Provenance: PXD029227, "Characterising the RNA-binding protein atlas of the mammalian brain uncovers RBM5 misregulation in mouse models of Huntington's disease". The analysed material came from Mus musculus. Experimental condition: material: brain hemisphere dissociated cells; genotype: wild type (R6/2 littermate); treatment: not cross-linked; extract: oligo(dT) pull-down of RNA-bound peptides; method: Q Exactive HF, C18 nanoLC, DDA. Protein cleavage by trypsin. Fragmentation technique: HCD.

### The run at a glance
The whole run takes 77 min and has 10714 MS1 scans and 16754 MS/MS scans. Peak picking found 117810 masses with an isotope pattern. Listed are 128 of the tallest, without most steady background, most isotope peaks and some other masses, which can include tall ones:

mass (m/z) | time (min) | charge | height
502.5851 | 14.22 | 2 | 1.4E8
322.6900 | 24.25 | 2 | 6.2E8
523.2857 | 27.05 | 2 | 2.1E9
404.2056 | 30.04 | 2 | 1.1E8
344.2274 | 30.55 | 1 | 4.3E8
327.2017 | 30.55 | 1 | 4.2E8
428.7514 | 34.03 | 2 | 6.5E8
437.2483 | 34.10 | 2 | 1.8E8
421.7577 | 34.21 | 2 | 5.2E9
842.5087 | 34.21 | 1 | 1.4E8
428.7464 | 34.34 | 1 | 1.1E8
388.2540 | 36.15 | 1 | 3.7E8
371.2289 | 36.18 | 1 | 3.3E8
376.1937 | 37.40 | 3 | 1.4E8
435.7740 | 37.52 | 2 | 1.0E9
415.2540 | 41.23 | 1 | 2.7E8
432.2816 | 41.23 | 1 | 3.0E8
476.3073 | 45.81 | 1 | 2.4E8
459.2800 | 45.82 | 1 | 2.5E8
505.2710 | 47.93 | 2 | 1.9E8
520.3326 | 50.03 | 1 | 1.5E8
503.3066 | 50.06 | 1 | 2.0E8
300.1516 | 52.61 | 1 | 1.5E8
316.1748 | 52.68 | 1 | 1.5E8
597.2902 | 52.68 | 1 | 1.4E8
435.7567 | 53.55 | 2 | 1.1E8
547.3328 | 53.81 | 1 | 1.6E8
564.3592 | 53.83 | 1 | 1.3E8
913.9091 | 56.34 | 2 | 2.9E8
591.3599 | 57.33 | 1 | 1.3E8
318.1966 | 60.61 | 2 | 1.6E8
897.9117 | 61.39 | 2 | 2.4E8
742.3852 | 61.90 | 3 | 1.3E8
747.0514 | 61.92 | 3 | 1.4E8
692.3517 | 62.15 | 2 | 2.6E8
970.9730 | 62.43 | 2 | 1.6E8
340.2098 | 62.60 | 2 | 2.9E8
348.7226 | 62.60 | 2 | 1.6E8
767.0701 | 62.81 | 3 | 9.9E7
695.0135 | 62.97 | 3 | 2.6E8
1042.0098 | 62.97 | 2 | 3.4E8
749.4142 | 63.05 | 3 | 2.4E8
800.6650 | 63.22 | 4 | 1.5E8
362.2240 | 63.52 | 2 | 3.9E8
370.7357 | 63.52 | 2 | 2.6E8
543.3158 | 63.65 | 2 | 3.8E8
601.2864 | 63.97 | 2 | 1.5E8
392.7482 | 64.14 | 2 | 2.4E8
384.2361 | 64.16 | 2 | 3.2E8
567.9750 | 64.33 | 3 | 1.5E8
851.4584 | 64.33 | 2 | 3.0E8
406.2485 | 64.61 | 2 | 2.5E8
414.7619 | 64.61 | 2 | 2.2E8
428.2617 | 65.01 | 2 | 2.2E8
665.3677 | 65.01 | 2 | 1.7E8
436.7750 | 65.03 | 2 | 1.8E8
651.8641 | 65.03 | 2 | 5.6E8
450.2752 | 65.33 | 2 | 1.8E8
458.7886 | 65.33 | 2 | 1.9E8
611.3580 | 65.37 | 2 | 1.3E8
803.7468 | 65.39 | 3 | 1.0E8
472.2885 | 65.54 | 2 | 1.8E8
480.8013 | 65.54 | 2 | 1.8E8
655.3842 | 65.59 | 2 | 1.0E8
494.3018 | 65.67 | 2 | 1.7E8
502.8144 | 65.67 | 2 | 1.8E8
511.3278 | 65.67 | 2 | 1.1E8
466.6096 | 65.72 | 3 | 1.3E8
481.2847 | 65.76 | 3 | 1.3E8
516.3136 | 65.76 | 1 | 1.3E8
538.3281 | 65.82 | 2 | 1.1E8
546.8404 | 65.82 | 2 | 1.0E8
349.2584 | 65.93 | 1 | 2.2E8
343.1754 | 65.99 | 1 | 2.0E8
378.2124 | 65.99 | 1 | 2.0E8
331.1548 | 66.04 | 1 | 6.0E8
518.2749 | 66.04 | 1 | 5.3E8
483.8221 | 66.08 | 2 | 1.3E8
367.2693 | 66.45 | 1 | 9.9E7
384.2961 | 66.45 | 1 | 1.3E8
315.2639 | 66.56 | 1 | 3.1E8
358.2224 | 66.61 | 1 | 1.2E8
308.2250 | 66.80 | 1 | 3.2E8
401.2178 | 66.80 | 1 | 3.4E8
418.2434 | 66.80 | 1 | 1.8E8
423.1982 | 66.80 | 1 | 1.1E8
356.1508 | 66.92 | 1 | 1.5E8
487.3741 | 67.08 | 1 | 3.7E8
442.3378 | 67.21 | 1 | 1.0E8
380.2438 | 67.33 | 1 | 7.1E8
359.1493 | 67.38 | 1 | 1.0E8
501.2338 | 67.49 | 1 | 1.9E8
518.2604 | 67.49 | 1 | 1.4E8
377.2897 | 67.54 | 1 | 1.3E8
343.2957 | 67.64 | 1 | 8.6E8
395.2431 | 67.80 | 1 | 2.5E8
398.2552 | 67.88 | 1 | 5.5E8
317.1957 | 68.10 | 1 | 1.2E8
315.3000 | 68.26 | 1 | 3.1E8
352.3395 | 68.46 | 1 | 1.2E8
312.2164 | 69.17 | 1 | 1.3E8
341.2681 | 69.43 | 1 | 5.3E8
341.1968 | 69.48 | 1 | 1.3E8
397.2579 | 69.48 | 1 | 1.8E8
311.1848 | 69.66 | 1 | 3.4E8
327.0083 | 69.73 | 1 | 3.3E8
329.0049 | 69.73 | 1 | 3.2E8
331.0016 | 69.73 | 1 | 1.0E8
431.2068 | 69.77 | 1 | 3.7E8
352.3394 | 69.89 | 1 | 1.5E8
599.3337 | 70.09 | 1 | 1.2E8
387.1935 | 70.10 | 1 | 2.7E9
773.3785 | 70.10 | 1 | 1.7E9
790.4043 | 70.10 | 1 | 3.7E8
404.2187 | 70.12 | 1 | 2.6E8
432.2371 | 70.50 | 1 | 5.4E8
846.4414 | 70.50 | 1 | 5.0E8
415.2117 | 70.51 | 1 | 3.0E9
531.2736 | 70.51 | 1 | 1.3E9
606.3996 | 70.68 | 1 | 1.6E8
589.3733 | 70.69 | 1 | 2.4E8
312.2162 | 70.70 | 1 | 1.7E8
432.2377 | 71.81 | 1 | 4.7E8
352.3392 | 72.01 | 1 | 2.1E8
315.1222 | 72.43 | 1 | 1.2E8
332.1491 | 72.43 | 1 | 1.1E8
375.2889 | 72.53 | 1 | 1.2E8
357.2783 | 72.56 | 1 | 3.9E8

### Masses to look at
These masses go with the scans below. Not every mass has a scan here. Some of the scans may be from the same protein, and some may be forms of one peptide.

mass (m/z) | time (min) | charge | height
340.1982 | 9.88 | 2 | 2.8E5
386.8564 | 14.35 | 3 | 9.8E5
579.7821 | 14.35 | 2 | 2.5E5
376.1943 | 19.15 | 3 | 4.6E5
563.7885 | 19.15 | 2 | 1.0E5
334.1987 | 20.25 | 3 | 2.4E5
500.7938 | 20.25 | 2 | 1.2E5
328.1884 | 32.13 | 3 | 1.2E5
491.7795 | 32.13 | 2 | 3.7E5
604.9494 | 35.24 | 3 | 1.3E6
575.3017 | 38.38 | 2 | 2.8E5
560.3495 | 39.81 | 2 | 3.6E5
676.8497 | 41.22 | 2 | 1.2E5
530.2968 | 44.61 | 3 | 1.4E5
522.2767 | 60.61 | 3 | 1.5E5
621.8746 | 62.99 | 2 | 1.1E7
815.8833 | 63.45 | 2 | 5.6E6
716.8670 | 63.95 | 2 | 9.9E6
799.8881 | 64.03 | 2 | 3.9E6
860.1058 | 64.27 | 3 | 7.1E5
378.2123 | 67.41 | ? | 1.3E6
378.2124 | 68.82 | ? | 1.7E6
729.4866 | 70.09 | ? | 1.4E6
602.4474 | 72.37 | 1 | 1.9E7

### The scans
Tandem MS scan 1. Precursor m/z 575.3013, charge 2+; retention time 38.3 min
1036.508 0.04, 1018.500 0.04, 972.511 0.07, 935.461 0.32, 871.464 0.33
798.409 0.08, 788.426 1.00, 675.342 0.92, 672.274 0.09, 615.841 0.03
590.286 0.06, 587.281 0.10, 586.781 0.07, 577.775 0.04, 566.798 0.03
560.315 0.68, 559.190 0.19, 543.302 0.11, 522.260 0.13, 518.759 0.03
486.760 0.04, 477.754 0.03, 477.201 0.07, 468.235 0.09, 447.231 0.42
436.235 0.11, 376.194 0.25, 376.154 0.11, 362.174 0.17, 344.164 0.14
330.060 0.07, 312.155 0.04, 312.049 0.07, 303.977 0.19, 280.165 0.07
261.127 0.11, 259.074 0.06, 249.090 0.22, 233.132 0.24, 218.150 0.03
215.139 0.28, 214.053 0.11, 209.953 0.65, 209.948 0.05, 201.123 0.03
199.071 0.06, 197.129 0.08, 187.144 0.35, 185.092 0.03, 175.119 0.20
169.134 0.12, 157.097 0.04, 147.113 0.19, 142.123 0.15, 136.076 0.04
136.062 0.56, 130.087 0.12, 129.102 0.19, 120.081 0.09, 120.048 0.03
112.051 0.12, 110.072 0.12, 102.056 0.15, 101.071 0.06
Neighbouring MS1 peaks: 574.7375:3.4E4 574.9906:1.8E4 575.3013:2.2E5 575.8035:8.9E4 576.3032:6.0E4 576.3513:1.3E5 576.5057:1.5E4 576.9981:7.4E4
Peak labels:
175.12,y1+
376.19,y3+
447.23,y4+
560.32,y5+
675.34,y6+
788.43,y7+
935.46,y8+
468.24,y8++
1036.51,y9+
518.76,y9++
215.14,b2+
362.17,b3+
590.29,b5+
871.46,y8-CH4SO+
436.24,y8-CH4SO++
972.51,y9-CH4SO+
1018.50,y9-H2O+
486.76,y9-CH4SO++
197.13,b2-H2O+
344.16,b3-H2O+
187.14,a2+
543.30,precursor-CH4SO++
233.13,int M[Oxidation]L-CO
249.09,int TM[Oxidation]
261.13,int M[Oxidation]L
376.15,int M[Oxidation]LD
477.20,int TM[Oxidation]LD
Candidates: {"LTM[Oxidation]LDIASNR": 0.99}
Source protein: Protein phosphatase 1 regulatory subunit 7 (Ppp1r7, Q3UM45)

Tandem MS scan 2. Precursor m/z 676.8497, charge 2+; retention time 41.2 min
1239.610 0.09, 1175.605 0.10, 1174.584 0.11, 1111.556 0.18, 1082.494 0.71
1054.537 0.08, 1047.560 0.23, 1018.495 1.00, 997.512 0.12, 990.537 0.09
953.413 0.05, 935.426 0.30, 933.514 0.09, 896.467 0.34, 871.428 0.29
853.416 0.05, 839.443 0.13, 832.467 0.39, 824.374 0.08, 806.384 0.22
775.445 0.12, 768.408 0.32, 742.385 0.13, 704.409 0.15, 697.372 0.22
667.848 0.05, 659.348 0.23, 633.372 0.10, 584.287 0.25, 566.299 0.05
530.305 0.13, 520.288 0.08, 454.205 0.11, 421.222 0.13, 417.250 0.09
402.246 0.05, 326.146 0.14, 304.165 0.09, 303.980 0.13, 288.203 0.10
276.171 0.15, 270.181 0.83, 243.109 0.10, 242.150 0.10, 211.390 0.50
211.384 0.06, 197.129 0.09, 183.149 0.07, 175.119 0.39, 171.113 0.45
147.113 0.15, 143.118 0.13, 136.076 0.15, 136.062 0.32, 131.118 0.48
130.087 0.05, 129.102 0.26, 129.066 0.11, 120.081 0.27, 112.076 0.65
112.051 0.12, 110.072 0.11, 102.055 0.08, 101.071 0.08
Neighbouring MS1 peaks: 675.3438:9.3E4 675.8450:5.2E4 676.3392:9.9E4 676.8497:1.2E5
Peak labels:
175.12,y1+
421.22,y3+
584.29,y4+
697.37,y5+
768.41,y6+
839.44,y7+
896.47,y8+
997.51,y9+
1054.54,y10+
1111.56,y11+
1239.61,y13+
171.11,b2+
242.15,b3+
520.29,y4-CH4SO+
633.37,y5-CH4SO+
704.41,y6-CH4SO+
775.45,y7-CH4SO+
832.47,y8-CH4SO+
933.51,y9-CH4SO+
990.54,y10-CH4SO+
1047.56,y11-CH4SO+
143.12,a2+
667.85,precursor-H2O++
243.11,int GAGG
136.08,imm(Y)
Candidates: {"IGAGGTGAALYVM[Oxidation]R": 0.90}
Source protein: Cytochrome c oxidase subunit NDUFA4 (Ndufa4, Q62425)

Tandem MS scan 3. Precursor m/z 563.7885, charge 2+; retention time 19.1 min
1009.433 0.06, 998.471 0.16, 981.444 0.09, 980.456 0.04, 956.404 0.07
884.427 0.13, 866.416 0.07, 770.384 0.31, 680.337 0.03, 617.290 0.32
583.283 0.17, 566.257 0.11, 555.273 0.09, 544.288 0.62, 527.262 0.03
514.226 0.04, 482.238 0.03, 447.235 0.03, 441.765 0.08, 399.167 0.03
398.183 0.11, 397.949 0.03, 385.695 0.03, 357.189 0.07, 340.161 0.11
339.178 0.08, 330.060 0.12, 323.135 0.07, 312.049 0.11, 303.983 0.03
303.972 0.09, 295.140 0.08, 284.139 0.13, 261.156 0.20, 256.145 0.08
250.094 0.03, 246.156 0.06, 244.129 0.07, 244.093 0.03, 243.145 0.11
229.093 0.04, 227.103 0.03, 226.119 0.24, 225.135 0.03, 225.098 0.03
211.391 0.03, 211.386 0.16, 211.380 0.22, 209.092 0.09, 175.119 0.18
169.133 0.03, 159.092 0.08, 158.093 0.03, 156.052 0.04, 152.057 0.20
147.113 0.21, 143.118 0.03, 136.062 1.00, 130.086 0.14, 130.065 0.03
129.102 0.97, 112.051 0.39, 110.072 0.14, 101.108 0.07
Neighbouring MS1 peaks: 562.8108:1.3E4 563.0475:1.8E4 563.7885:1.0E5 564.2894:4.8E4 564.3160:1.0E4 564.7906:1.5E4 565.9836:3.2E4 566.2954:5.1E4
Peak labels:
147.11,y1+
261.16,y2+
447.24,y3+
544.29,y4+
770.38,y6+
385.70,y6++
884.43,y7+
998.47,y8+
243.15,b2+
357.19,b3+
583.28,b5+
680.34,b6+
866.42,b7+
980.46,b8+
129.10,y1-H2O+
130.09,y1-NH3+
244.13,y2-NH3+
527.26,y4-NH3+
981.44,y8-NH3+
225.14,b2-H2O+
226.12,b2-NH3+
339.18,b3-H2O+
340.16,b3-NH3+
566.26,b5-NH3+
101.11,a1+
555.27,precursor-NH3++
398.18,int PWN
159.09,imm(W)
Candidates: {"KNNPEPWNK": 0.99}
Source protein: Cytochrome c oxidase subunit NDUFA4 (Ndufa4, Q62425)

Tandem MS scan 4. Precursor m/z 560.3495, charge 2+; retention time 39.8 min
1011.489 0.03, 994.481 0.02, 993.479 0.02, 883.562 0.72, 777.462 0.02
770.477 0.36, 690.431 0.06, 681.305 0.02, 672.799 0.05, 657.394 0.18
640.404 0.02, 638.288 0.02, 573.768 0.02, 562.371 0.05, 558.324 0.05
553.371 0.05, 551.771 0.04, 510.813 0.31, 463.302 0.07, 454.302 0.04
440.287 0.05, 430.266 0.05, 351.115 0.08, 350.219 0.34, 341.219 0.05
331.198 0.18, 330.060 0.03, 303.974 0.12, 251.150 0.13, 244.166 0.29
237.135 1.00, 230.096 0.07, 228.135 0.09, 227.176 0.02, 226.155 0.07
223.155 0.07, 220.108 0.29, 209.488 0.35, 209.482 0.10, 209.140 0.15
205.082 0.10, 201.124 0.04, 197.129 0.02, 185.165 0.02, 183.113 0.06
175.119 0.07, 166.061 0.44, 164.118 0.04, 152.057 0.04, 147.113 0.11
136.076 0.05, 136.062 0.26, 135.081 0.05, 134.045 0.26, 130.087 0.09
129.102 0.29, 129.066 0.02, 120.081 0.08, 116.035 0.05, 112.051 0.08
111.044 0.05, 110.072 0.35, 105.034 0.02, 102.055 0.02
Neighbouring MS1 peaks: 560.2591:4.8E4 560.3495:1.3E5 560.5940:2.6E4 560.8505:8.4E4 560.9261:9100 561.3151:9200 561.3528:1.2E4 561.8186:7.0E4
Peak labels:
147.11,y1+
244.17,y2+
331.20,y3+
430.27,y4+
558.32,y5+
657.39,y6+
770.48,y7+
883.56,y8+
510.81,y9++
237.14,b2+
350.22,b3+
463.30,b4+
562.37,b5+
690.43,b6+
129.10,y1-H2O+
130.09,y1-NH3+
226.16,y2-H2O+
209.14,a2+
223.16,int HL-CO
227.18,int LI
228.14,int VQ
251.15,int HL
341.22,int IVQ
440.29,int IVQV
454.30,int LIVQ
110.07,imm(H)
Candidates: {"VHLIVQVSPK": 0.99}
Source protein: Neurotrimin (Ntm, Q99PJ0)

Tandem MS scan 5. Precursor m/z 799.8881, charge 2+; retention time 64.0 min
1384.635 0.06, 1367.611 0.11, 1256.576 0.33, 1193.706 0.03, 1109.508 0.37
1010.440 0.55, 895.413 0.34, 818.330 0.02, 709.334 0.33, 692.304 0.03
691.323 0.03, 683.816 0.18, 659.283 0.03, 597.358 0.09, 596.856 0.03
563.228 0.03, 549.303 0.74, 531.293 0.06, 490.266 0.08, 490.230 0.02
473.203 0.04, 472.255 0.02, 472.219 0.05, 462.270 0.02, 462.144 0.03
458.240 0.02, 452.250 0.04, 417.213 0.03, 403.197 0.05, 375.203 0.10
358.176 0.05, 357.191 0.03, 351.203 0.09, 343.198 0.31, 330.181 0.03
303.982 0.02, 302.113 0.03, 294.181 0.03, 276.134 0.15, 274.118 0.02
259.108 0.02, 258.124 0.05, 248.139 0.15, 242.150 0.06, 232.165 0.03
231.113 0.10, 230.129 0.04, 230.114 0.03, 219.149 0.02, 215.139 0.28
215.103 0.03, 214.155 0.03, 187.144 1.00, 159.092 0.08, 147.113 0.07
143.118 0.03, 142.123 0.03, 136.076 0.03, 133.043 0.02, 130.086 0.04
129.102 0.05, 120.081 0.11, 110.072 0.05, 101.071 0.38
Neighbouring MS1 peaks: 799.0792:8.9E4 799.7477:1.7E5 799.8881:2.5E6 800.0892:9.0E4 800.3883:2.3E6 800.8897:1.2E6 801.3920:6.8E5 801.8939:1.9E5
Peak labels:
147.11,y1+
294.18,y2+
351.20,y3+
452.25,y4+
549.30,y5+
709.33,y6+
895.41,y7+
1010.44,y8+
1109.51,y9+
1256.58,y10+
1384.64,y11+
215.14,b2+
343.20,b3+
490.27,b4+
129.10,y1-H2O+
130.09,y1-NH3+
531.29,y5-H2O+
691.32,y6-H2O+
692.30,y6-NH3+
1367.61,y11-NH3+
683.82,y11-H2O++
472.26,b4-H2O+
187.14,a2+
462.27,a4+
214.16,int IQ-CO
215.10,int VD
242.15,int IQ
248.14,int QF-CO
274.12,int DW-CO
276.13,int QF
302.11,int DW
375.20,int QFV
403.20,int PTGF
462.14,int DWC[Carbamidomethyl]
490.23,int QFVD
101.07,imm(Q)
120.08,imm(F)
133.04,imm(C(cam))
159.09,imm(W)
Candidates: {"TIQFVDWC[Carbamidomethyl]PTGFK": 0.99}
Source protein: Tubulin alpha-1A chain (Tuba1a, P68369) (or a close relative)

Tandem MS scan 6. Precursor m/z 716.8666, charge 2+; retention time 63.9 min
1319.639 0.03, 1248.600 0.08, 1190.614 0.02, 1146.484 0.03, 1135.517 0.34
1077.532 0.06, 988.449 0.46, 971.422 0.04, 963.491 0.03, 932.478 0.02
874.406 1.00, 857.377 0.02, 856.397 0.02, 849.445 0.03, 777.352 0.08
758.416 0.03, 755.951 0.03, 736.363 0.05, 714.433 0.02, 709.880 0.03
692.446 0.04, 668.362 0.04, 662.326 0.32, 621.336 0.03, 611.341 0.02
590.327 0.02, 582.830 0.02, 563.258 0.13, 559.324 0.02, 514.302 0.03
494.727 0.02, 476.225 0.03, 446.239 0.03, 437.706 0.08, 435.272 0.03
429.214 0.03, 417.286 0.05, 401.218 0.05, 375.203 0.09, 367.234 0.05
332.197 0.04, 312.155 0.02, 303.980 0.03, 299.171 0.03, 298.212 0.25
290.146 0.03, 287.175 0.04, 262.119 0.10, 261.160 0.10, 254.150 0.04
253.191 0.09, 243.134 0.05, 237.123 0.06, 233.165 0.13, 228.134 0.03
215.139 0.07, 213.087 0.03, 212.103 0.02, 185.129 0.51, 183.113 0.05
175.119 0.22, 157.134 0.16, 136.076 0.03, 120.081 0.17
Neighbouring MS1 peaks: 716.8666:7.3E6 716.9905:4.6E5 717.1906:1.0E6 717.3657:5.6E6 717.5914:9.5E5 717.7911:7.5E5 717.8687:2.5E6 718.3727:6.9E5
Peak labels:
175.12,y1+
290.15,y2+
476.23,y3+
563.26,y4+
662.33,y5+
777.35,y6+
874.41,y7+
437.71,y7++
988.45,y8+
494.73,y8++
1135.52,y9+
1248.60,y10+
1319.64,y11+
185.13,b2+
298.21,b3+
559.32,b5+
856.40,y7-H2O+
857.38,y7-NH3+
971.42,y8-NH3+
157.13,a2+
212.10,int NP
213.09,int PD
233.17,int LF-CO
261.16,int LF
262.12,int FN
312.16,int PDV
332.20,int ALF
375.20,int LFN
446.24,int ALFN
120.08,imm(F)
Candidates: {"LALFNPDVSWDR": 0.99}
Source protein: Cytochrome c oxidase subunit NDUFA4 (Ndufa4, Q62425)

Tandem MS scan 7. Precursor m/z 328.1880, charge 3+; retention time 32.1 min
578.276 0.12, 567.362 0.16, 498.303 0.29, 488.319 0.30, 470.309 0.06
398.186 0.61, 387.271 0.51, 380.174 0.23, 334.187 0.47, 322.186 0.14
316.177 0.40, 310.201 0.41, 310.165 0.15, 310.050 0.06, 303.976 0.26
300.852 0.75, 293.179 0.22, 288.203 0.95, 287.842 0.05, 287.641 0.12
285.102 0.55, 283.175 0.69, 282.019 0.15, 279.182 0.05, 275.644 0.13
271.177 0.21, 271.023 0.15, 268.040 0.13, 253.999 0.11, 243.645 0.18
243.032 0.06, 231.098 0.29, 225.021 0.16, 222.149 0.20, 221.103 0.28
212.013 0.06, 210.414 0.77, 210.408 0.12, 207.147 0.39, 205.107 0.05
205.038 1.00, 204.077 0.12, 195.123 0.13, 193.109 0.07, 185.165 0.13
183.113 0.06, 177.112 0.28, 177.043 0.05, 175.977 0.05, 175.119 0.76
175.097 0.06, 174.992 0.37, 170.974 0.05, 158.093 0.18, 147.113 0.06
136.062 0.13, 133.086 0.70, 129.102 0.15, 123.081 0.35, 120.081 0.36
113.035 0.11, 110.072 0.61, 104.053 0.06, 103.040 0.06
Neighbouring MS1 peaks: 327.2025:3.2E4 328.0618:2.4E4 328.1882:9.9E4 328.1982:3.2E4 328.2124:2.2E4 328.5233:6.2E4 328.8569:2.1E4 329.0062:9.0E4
Peak labels:
175.12,y1+
288.20,y2+
387.27,y3+
488.32,y4+
285.10,b2+
398.19,b3+
158.09,y1-NH3+
271.18,y2-NH3+
470.31,y4-H2O+
567.36,y5-H2O+
221.10,b2-CH4SO+
334.19,b3-CH4SO+
380.17,b3-H2O+
578.28,b5-H2O+
322.19,precursor-H2O+++
104.05,imm(M)
110.07,imm(H)
Candidates: {"HM[Oxidation]LPTVLR": 0.99}
Source protein: Serine/threonine-protein phosphatase 2A 65 kDa regulatory subunit A alpha isoform (Ppp2r1a, Q76MZ3)

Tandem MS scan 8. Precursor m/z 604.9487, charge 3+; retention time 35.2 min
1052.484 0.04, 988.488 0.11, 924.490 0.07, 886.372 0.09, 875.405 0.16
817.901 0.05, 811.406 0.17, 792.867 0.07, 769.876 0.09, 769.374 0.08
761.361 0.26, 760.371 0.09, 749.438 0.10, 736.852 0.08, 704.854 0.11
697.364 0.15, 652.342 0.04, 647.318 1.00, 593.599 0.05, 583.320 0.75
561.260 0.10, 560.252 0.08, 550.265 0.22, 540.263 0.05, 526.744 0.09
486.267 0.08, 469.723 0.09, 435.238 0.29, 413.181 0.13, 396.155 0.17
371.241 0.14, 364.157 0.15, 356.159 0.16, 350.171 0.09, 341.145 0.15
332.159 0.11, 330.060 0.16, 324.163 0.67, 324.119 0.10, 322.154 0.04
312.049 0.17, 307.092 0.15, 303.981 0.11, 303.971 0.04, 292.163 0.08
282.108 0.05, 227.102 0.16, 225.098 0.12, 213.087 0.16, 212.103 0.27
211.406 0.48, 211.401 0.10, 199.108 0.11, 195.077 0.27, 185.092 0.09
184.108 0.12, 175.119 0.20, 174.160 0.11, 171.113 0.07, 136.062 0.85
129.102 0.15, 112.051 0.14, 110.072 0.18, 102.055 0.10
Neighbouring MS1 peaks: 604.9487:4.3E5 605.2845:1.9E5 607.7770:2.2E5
Peak labels:
175.12,y1+
322.15,y2+
435.24,y3+
550.27,y4+
647.32,y5+
324.16,y5++
761.36,y6+
875.41,y7+
988.49,y8+
736.85,y12++
212.10,b2+
341.15,b3+
413.18,b7++
469.72,b8++
1052.48,b9+
526.74,b9++
371.24,y3-CH4SO+
486.27,y4-CH4SO+
583.32,y5-CH4SO+
292.16,y5-CH4SO++
697.36,y6-CH4SO+
811.41,y7-CH4SO+
924.49,y8-CH4SO+
704.85,y12-CH4SO++
792.87,y13-NH3++
195.08,b2-NH3+
324.12,b3-NH3+
184.11,a2+
185.09,int PD-CO
199.11,int PE-CO
213.09,int PD
225.10,int SH
227.10,int PE
102.06,imm(E)
110.07,imm(H)
Candidates: {"NPEISHM[Oxidation]LNNPDIM[Oxidation]R": 0.99}
Source protein: Ubiquilin-1 (Ubqln1, Q8R317)

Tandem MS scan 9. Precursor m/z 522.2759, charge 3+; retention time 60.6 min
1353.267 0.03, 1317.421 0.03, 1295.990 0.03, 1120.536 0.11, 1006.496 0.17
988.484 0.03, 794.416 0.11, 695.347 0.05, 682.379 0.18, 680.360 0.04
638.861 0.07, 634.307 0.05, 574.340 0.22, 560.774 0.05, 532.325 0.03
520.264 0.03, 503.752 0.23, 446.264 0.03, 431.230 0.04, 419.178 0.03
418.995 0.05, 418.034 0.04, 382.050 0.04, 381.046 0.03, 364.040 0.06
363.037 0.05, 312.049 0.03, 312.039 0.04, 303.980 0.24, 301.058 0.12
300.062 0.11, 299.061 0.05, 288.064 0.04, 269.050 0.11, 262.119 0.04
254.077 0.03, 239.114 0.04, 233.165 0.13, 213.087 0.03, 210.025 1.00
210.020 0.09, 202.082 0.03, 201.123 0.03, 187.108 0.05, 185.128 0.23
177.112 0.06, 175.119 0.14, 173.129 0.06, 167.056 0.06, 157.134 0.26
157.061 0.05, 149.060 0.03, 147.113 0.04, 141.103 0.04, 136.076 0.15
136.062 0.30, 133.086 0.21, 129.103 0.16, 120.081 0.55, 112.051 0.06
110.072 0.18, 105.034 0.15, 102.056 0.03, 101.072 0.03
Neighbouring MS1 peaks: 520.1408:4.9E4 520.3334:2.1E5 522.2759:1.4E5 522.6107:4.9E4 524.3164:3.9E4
Against scan 6, the neutral mass is about 132.09 Da heavier. Shared peaks include scan 6's b2+. Shifted by that mass, divided by the ion's charge: that scan's y4+ to 695.35 (y5+ here), y5+ to 794.42 (y6+ here), y7+ to 1006.50 (y8+ here), y7++ to 503.75 (y8++ here), y8+ to 1120.54 (y9+ here).
Peak labels:
147.11,y1+
695.35,y5+
794.42,y6+
1006.50,y8+
503.75,y8++
1120.54,y9+
560.77,y9++
634.31,y10++
185.13,b2+
129.10,y1-H2O+
988.48,y8-H2O+
157.13,a2+
120.08,imm(F)
Candidates: {"LALFNPDVSW[Trp->Kynurenin]DRK": 0.85}
Source protein: Cytochrome c oxidase subunit NDUFA4 (Ndufa4, Q62425)

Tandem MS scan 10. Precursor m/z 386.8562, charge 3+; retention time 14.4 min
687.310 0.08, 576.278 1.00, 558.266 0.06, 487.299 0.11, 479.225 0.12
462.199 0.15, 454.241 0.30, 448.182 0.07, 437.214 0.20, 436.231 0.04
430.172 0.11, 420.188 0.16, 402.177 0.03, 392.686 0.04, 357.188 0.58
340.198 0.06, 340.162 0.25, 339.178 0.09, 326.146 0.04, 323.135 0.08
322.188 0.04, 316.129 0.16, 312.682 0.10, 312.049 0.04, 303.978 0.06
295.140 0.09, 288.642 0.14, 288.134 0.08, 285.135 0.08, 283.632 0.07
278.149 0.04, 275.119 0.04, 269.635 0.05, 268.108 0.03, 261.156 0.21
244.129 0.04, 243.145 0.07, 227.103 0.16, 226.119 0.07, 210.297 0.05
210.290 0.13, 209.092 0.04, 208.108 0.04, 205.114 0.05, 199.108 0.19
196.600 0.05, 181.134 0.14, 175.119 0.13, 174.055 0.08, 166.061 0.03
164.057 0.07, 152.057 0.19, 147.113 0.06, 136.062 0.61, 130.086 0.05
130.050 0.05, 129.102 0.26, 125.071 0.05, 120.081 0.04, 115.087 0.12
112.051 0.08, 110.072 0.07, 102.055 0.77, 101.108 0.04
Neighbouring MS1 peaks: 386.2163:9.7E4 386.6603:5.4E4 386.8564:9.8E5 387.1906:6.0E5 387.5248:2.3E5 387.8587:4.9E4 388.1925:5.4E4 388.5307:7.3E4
Against scan 3, this peptide measures about 31.98 Da heavier. The peaks in common include scan 3's b2+, b3+, y1+ and y2+. Moved by the same mass: scan 3's y3+ to 479.23, y4+ to 576.28.
Peak labels:
147.11,y1+
261.16,y2+
479.23,y3+
576.28,y4+
288.64,y4++
243.15,b2+
357.19,b3+
454.24,b4+
129.10,y1-H2O+
130.09,y1-NH3+
244.13,y2-NH3+
462.20,y3-NH3+
558.27,y4-H2O+
687.31,y5-H2O+
392.69,y6-H2O++
226.12,b2-NH3+
339.18,b3-H2O+
340.16,b3-NH3+
436.23,b4-H2O+
437.21,b4-NH3+
283.63,b5-NH3++
101.11,a1+
199.11,int PE-CO
209.09,int PE-H2O
227.10,int PE
288.13,int PW[Dioxidation]-CO
316.13,int PW[Dioxidation]
326.15,int NNP
430.17,int PW[Dioxidation]N
102.06,imm(E)
Candidates: {"KNNPEPW[Dioxidation]NK": 0.90}
Source protein: Cytochrome c oxidase subunit NDUFA4 (Ndufa4, Q62425)

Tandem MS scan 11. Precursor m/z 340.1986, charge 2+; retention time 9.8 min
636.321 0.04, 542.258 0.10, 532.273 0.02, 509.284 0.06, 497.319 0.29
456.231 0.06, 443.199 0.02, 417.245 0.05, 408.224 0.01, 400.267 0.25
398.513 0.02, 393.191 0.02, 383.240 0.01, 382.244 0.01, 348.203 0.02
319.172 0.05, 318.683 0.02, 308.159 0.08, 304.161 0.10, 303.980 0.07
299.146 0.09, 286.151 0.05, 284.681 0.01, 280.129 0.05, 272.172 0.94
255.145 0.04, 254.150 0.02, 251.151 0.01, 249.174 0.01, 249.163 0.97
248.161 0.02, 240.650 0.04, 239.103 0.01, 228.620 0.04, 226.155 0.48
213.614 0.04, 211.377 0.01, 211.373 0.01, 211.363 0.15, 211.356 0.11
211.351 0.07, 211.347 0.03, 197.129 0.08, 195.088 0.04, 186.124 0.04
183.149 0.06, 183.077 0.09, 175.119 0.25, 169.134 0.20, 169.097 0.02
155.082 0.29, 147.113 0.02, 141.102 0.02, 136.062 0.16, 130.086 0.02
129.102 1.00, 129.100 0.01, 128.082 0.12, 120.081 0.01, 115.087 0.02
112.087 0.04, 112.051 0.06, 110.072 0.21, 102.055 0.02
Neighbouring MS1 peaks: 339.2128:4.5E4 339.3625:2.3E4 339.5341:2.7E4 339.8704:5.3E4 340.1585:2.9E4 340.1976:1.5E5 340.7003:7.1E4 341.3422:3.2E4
Peak labels:
175.12,y1+
272.17,y2+
155.08,b2+
254.15,b3+
408.22,b5+
255.15,y2-NH3+
226.16,a3+
112.09,imm(R-NH3)
Candidates: {"GPVPGPR": 0.60}
Source protein: Cleavage stimulation factor subunit 2 (Cstf2, Q8BIQ5), if the peptide is right

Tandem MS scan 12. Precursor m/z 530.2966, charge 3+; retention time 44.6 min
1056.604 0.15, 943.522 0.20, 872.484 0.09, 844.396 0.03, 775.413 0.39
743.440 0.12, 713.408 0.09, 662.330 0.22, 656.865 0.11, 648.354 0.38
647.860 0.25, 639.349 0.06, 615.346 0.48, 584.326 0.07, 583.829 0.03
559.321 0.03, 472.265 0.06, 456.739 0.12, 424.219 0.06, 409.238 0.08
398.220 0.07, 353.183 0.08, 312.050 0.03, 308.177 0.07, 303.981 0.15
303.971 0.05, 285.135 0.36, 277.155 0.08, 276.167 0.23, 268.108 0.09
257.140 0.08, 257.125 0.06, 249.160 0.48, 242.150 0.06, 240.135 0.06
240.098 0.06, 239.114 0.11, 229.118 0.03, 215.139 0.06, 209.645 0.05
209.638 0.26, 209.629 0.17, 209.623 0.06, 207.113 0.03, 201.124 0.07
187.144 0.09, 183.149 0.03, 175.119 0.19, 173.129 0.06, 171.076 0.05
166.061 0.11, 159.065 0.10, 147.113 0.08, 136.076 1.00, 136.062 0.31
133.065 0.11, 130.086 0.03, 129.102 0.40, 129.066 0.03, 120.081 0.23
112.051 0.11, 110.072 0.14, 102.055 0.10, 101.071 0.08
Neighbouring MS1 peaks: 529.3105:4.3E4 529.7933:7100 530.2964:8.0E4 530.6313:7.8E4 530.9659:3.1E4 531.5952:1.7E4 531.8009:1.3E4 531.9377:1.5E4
Peak labels:
175.12,y1+
276.17,y2+
615.35,y5+
308.18,y5++
743.44,y6+
872.48,y7+
943.52,y8+
472.27,y8++
1056.60,y9+
656.87,y11++
713.41,y12++
277.16,b2+
647.86,y11-H2O++
583.83,b10-H2O++
584.33,b10-NH3++
648.35,b11-H2O++
249.16,a2+
242.15,int LQ
257.13,int QQ
101.07,imm(Q)
102.06,imm(E)
136.08,imm(Y)
Candidates: {"YLQQLAEKPLETR": 0.99}
Source protein: AMP deaminase 2 (Ampd2, Q9DBT5)

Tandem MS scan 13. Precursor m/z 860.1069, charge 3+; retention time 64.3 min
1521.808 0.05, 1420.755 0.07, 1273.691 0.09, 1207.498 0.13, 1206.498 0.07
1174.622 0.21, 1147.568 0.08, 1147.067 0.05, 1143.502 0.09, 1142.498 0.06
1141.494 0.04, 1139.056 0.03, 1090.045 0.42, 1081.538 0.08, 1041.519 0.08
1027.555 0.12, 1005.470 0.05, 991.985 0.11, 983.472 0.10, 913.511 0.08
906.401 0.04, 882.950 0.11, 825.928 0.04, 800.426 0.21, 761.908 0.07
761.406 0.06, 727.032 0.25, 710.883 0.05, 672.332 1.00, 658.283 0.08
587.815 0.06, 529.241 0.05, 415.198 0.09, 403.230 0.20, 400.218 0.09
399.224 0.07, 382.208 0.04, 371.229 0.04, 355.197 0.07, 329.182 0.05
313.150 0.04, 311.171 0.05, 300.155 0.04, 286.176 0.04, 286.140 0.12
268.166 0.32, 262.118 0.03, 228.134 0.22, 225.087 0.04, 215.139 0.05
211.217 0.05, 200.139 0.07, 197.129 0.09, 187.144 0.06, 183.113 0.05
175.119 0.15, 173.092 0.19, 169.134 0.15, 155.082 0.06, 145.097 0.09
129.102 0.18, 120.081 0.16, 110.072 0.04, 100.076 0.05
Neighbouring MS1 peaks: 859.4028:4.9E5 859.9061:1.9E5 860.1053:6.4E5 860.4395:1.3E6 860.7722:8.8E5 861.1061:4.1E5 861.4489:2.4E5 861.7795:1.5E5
Peak labels:
175.12,y1+
403.23,y3+
672.33,y6+
800.43,y7+
913.51,y8+
1027.56,y9+
1174.62,y10+
587.82,y10++
1273.69,y11+
1420.76,y12+
710.88,y12++
1521.81,y13+
761.41,y13++
825.93,y14++
882.95,y15++
991.99,y16++
1041.52,y17++
1090.05,y18++
1147.07,y19++
173.09,b2+
286.18,b3+
400.22,b4+
983.47,y16-NH3++
1081.54,y18-NH3++
155.08,b2-H2O+
268.17,b3-H2O+
382.21,b4-H2O+
145.10,a2+
169.13,int PV-CO
187.14,int TL-CO
197.13,int PV
200.14,int LN-CO
215.14,int TL
228.13,int LN
262.12,int FN
311.17,int NPV
329.18,int TLN
415.20,int PVW[Dioxidation]
529.24,int NPVW[Dioxidation]
658.28,int PVW[Dioxidation]NE
120.08,imm(F)
761.91,y13++ 13C
1147.57,y19++ 13C
Candidates: {"ATLNPVW[Dioxidation]NETFVFNLKPGDVER": 0.90}
Source protein: Protein kinase C gamma type (Prkcg, P63318)

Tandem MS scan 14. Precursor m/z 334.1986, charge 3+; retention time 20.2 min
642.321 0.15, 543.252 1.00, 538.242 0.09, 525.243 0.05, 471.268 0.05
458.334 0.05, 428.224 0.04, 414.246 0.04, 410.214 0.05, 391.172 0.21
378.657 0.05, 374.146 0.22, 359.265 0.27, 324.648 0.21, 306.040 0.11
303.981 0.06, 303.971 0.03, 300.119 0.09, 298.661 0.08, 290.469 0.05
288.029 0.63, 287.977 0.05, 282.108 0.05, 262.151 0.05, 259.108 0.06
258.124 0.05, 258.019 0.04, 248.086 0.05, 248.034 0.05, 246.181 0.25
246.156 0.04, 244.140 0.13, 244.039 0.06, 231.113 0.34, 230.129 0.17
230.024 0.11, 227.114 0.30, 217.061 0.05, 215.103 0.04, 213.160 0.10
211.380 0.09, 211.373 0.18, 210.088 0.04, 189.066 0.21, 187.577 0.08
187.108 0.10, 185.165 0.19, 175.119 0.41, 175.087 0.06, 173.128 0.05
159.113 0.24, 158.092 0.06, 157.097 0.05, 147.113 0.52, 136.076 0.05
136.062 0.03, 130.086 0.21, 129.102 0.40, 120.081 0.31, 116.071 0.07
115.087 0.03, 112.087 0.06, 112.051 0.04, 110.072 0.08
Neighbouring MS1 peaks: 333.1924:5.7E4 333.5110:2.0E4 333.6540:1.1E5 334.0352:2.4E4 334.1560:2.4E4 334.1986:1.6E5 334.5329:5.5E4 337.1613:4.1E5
Peak labels:
147.11,y1+
246.18,y2+
359.27,y3+
458.33,y4+
244.14,b2+
428.22,b4+
543.25,b5+
642.32,b6+
129.10,y1-H2O+
130.09,y1-NH3+
227.11,b2-NH3+
410.21,b4-H2O+
525.24,b5-H2O+
282.11,int PSD-H2O
300.12,int PSD
112.09,imm(R-NH3)
Candidates: {"SRPSDVIVK": 0.99}
Source protein: Astrotactin-1 (Astn1, Q61137)

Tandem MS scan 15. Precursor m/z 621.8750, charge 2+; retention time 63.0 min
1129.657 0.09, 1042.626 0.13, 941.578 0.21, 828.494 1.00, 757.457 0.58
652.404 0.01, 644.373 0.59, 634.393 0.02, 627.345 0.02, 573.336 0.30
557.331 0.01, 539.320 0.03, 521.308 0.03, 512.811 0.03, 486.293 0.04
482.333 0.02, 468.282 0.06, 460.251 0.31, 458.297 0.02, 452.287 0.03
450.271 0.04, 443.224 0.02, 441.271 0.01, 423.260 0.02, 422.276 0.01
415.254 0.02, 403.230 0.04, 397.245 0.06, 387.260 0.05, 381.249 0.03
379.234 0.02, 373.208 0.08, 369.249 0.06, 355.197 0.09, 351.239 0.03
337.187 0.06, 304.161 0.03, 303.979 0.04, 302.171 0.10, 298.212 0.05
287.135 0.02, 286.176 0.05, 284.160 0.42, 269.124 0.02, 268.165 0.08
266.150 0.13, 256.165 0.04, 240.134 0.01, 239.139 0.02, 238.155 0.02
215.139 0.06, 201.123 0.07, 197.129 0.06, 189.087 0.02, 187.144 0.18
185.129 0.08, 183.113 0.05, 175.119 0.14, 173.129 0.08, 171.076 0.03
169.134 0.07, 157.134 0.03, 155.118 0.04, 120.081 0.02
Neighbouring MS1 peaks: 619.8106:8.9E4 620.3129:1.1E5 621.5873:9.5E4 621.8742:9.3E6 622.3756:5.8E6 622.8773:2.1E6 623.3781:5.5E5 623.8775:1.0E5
Peak labels:
175.12,y1+
304.16,y2+
403.23,y3+
460.25,y4+
573.34,y5+
644.37,y6+
757.46,y7+
379.23,y7++
828.49,y8+
941.58,y9+
1042.63,y10+
1129.66,y11+
201.12,b2+
302.17,b3+
415.25,b4+
486.29,b5+
287.14,y2-NH3+
443.22,y4-NH3+
627.35,y6-NH3+
512.81,y10-H2O++
183.11,b2-H2O+
284.16,b3-H2O+
397.25,b4-H2O+
468.28,b5-H2O+
652.40,b7-H2O+
173.13,a2+
387.26,a4+
458.30,a5+
157.13,int IA-CO
171.08,int ST-H2O
185.13,int IA
187.14,int TI-CO
189.09,int ST
197.13,int TI-H2O
215.14,int TI
256.17,int ALA
268.17,int TIA-H2O
286.18,int TIA
298.21,int IAL
369.25,int IALA
373.21,int STIA
Candidates: {"LSTIALALGVER": 0.99}
Source protein: Serine/threonine-protein phosphatase 2A 65 kDa regulatory subunit A alpha isoform (Ppp2r1a, Q76MZ3) (or a close relative)

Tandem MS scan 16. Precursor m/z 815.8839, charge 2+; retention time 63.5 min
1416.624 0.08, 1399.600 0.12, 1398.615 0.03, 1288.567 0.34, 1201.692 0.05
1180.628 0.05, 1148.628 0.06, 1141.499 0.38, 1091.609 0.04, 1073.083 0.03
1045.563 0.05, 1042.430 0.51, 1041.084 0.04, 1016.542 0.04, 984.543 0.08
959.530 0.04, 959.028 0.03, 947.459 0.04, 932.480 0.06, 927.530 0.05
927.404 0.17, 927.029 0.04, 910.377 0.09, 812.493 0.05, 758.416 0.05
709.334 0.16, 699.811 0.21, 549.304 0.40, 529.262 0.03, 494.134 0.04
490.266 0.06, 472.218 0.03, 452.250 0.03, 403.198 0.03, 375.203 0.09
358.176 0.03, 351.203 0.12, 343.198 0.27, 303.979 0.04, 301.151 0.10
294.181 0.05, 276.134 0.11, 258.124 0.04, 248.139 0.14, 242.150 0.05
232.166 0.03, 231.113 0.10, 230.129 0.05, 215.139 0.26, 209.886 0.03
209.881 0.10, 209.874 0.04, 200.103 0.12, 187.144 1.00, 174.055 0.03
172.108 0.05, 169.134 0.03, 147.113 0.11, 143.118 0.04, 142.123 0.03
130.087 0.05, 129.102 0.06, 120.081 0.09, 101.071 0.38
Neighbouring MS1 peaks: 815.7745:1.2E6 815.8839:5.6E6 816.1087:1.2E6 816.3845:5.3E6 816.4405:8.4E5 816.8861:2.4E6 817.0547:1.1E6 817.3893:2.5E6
Against scan 5, this peptide measures about 31.99 Da heavier. Shared peaks include that scan's b3+, b4+, y1+, y2+, y3+, y4+, y5+ and y6+. Moved by the same mass: scan 5's y7+ to 927.40, y8+ to 1042.43, y9+ to 1141.50, y10+ to 1288.57, y11+ to 1416.62.
Peak labels:
147.11,y1+
294.18,y2+
351.20,y3+
452.25,y4+
549.30,y5+
709.33,y6+
927.40,y7+
1042.43,y8+
1141.50,y9+
1288.57,y10+
1416.62,y11+
215.14,b2+
343.20,b3+
490.27,b4+
129.10,y1-H2O+
130.09,y1-NH3+
910.38,y7-NH3+
1398.62,y11-H2O+
1399.60,y11-NH3+
699.81,y11-H2O++
187.14,a2+
242.15,int IQ
248.14,int QF-CO
276.13,int QF
375.20,int QFV
403.20,int PTGF
494.13,int DW[Dioxidation]C[Carbamidomethyl]
101.07,imm(Q)
120.08,imm(F)
Candidates: {"TIQFVDW[Dioxidation]C[Carbamidomethyl]PTGFK": 0.90}
Source protein: Tubulin alpha-1A chain (Tuba1a, P68369) (or a close relative)

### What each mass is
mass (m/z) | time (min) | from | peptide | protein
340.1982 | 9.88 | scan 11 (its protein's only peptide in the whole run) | GPVPGPR (uncertain) | Cstf2, if the peptide is right (rests on one peptide)
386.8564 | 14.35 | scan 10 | KNNPEPW[Dioxidation]NK | Ndufa4
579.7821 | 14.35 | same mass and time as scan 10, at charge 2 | KNNPEPW[Dioxidation]NK | Ndufa4
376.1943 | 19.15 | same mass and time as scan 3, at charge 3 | KNNPEPWNK | Ndufa4
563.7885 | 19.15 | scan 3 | KNNPEPWNK | Ndufa4
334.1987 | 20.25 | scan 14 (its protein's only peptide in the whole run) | SRPSDVIVK | Astn1 (rests on one peptide)
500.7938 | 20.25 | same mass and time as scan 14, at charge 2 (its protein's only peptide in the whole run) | SRPSDVIVK | Astn1 (rests on one peptide)
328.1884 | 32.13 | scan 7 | HM[Oxidation]LPTVLR | Ppp2r1a
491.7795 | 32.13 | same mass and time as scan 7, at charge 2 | HM[Oxidation]LPTVLR | Ppp2r1a
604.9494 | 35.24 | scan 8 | NPEISHM[Oxidation]LNNPDIM[Oxidation]R | Ubqln1
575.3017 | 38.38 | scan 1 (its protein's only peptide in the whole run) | LTM[Oxidation]LDIASNR | Ppp1r7 (rests on one peptide)
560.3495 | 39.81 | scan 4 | VHLIVQVSPK | Ntm
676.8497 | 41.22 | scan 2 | IGAGGTGAALYVM[Oxidation]R | Ndufa4
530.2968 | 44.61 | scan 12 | YLQQLAEKPLETR | Ampd2
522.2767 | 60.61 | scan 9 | LALFNPDVSW[Trp->Kynurenin]DRK | Ndufa4
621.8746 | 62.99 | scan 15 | LSTIALALGVER | Ppp2r1a (or a close relative)
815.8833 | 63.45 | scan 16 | TIQFVDW[Dioxidation]C[Carbamidomethyl]PTGFK | Tuba1a (or a close relative)
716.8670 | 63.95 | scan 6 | LALFNPDVSWDR | Ndufa4
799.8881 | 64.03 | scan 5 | TIQFVDWC[Carbamidomethyl]PTGFK | Tuba1a (or a close relative)
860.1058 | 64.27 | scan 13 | ATLNPVW[Dioxidation]NETFVFNLKPGDVER | Prkcg
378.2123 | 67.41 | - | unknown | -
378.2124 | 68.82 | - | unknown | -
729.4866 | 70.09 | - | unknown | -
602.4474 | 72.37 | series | likely an ethoxylated polymer, one of a series with steps of C2H4O | -

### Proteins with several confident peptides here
- Scans 2, 3, 6, 9 and 10: 4 peptides of Cytochrome c oxidase subunit NDUFA4 (Ndufa4, Q62425). These scans cover residues 22-56 of its 82 residues.
- Scans 7 and 15: 2 peptides of Serine/threonine-protein phosphatase 2A 65 kDa regulatory subunit A alpha isoform (Ppp2r1a, Q76MZ3). These scans cover residues 35-46 and 520-527 of its 589 residues. 1 of the peptides could also come from a close relative.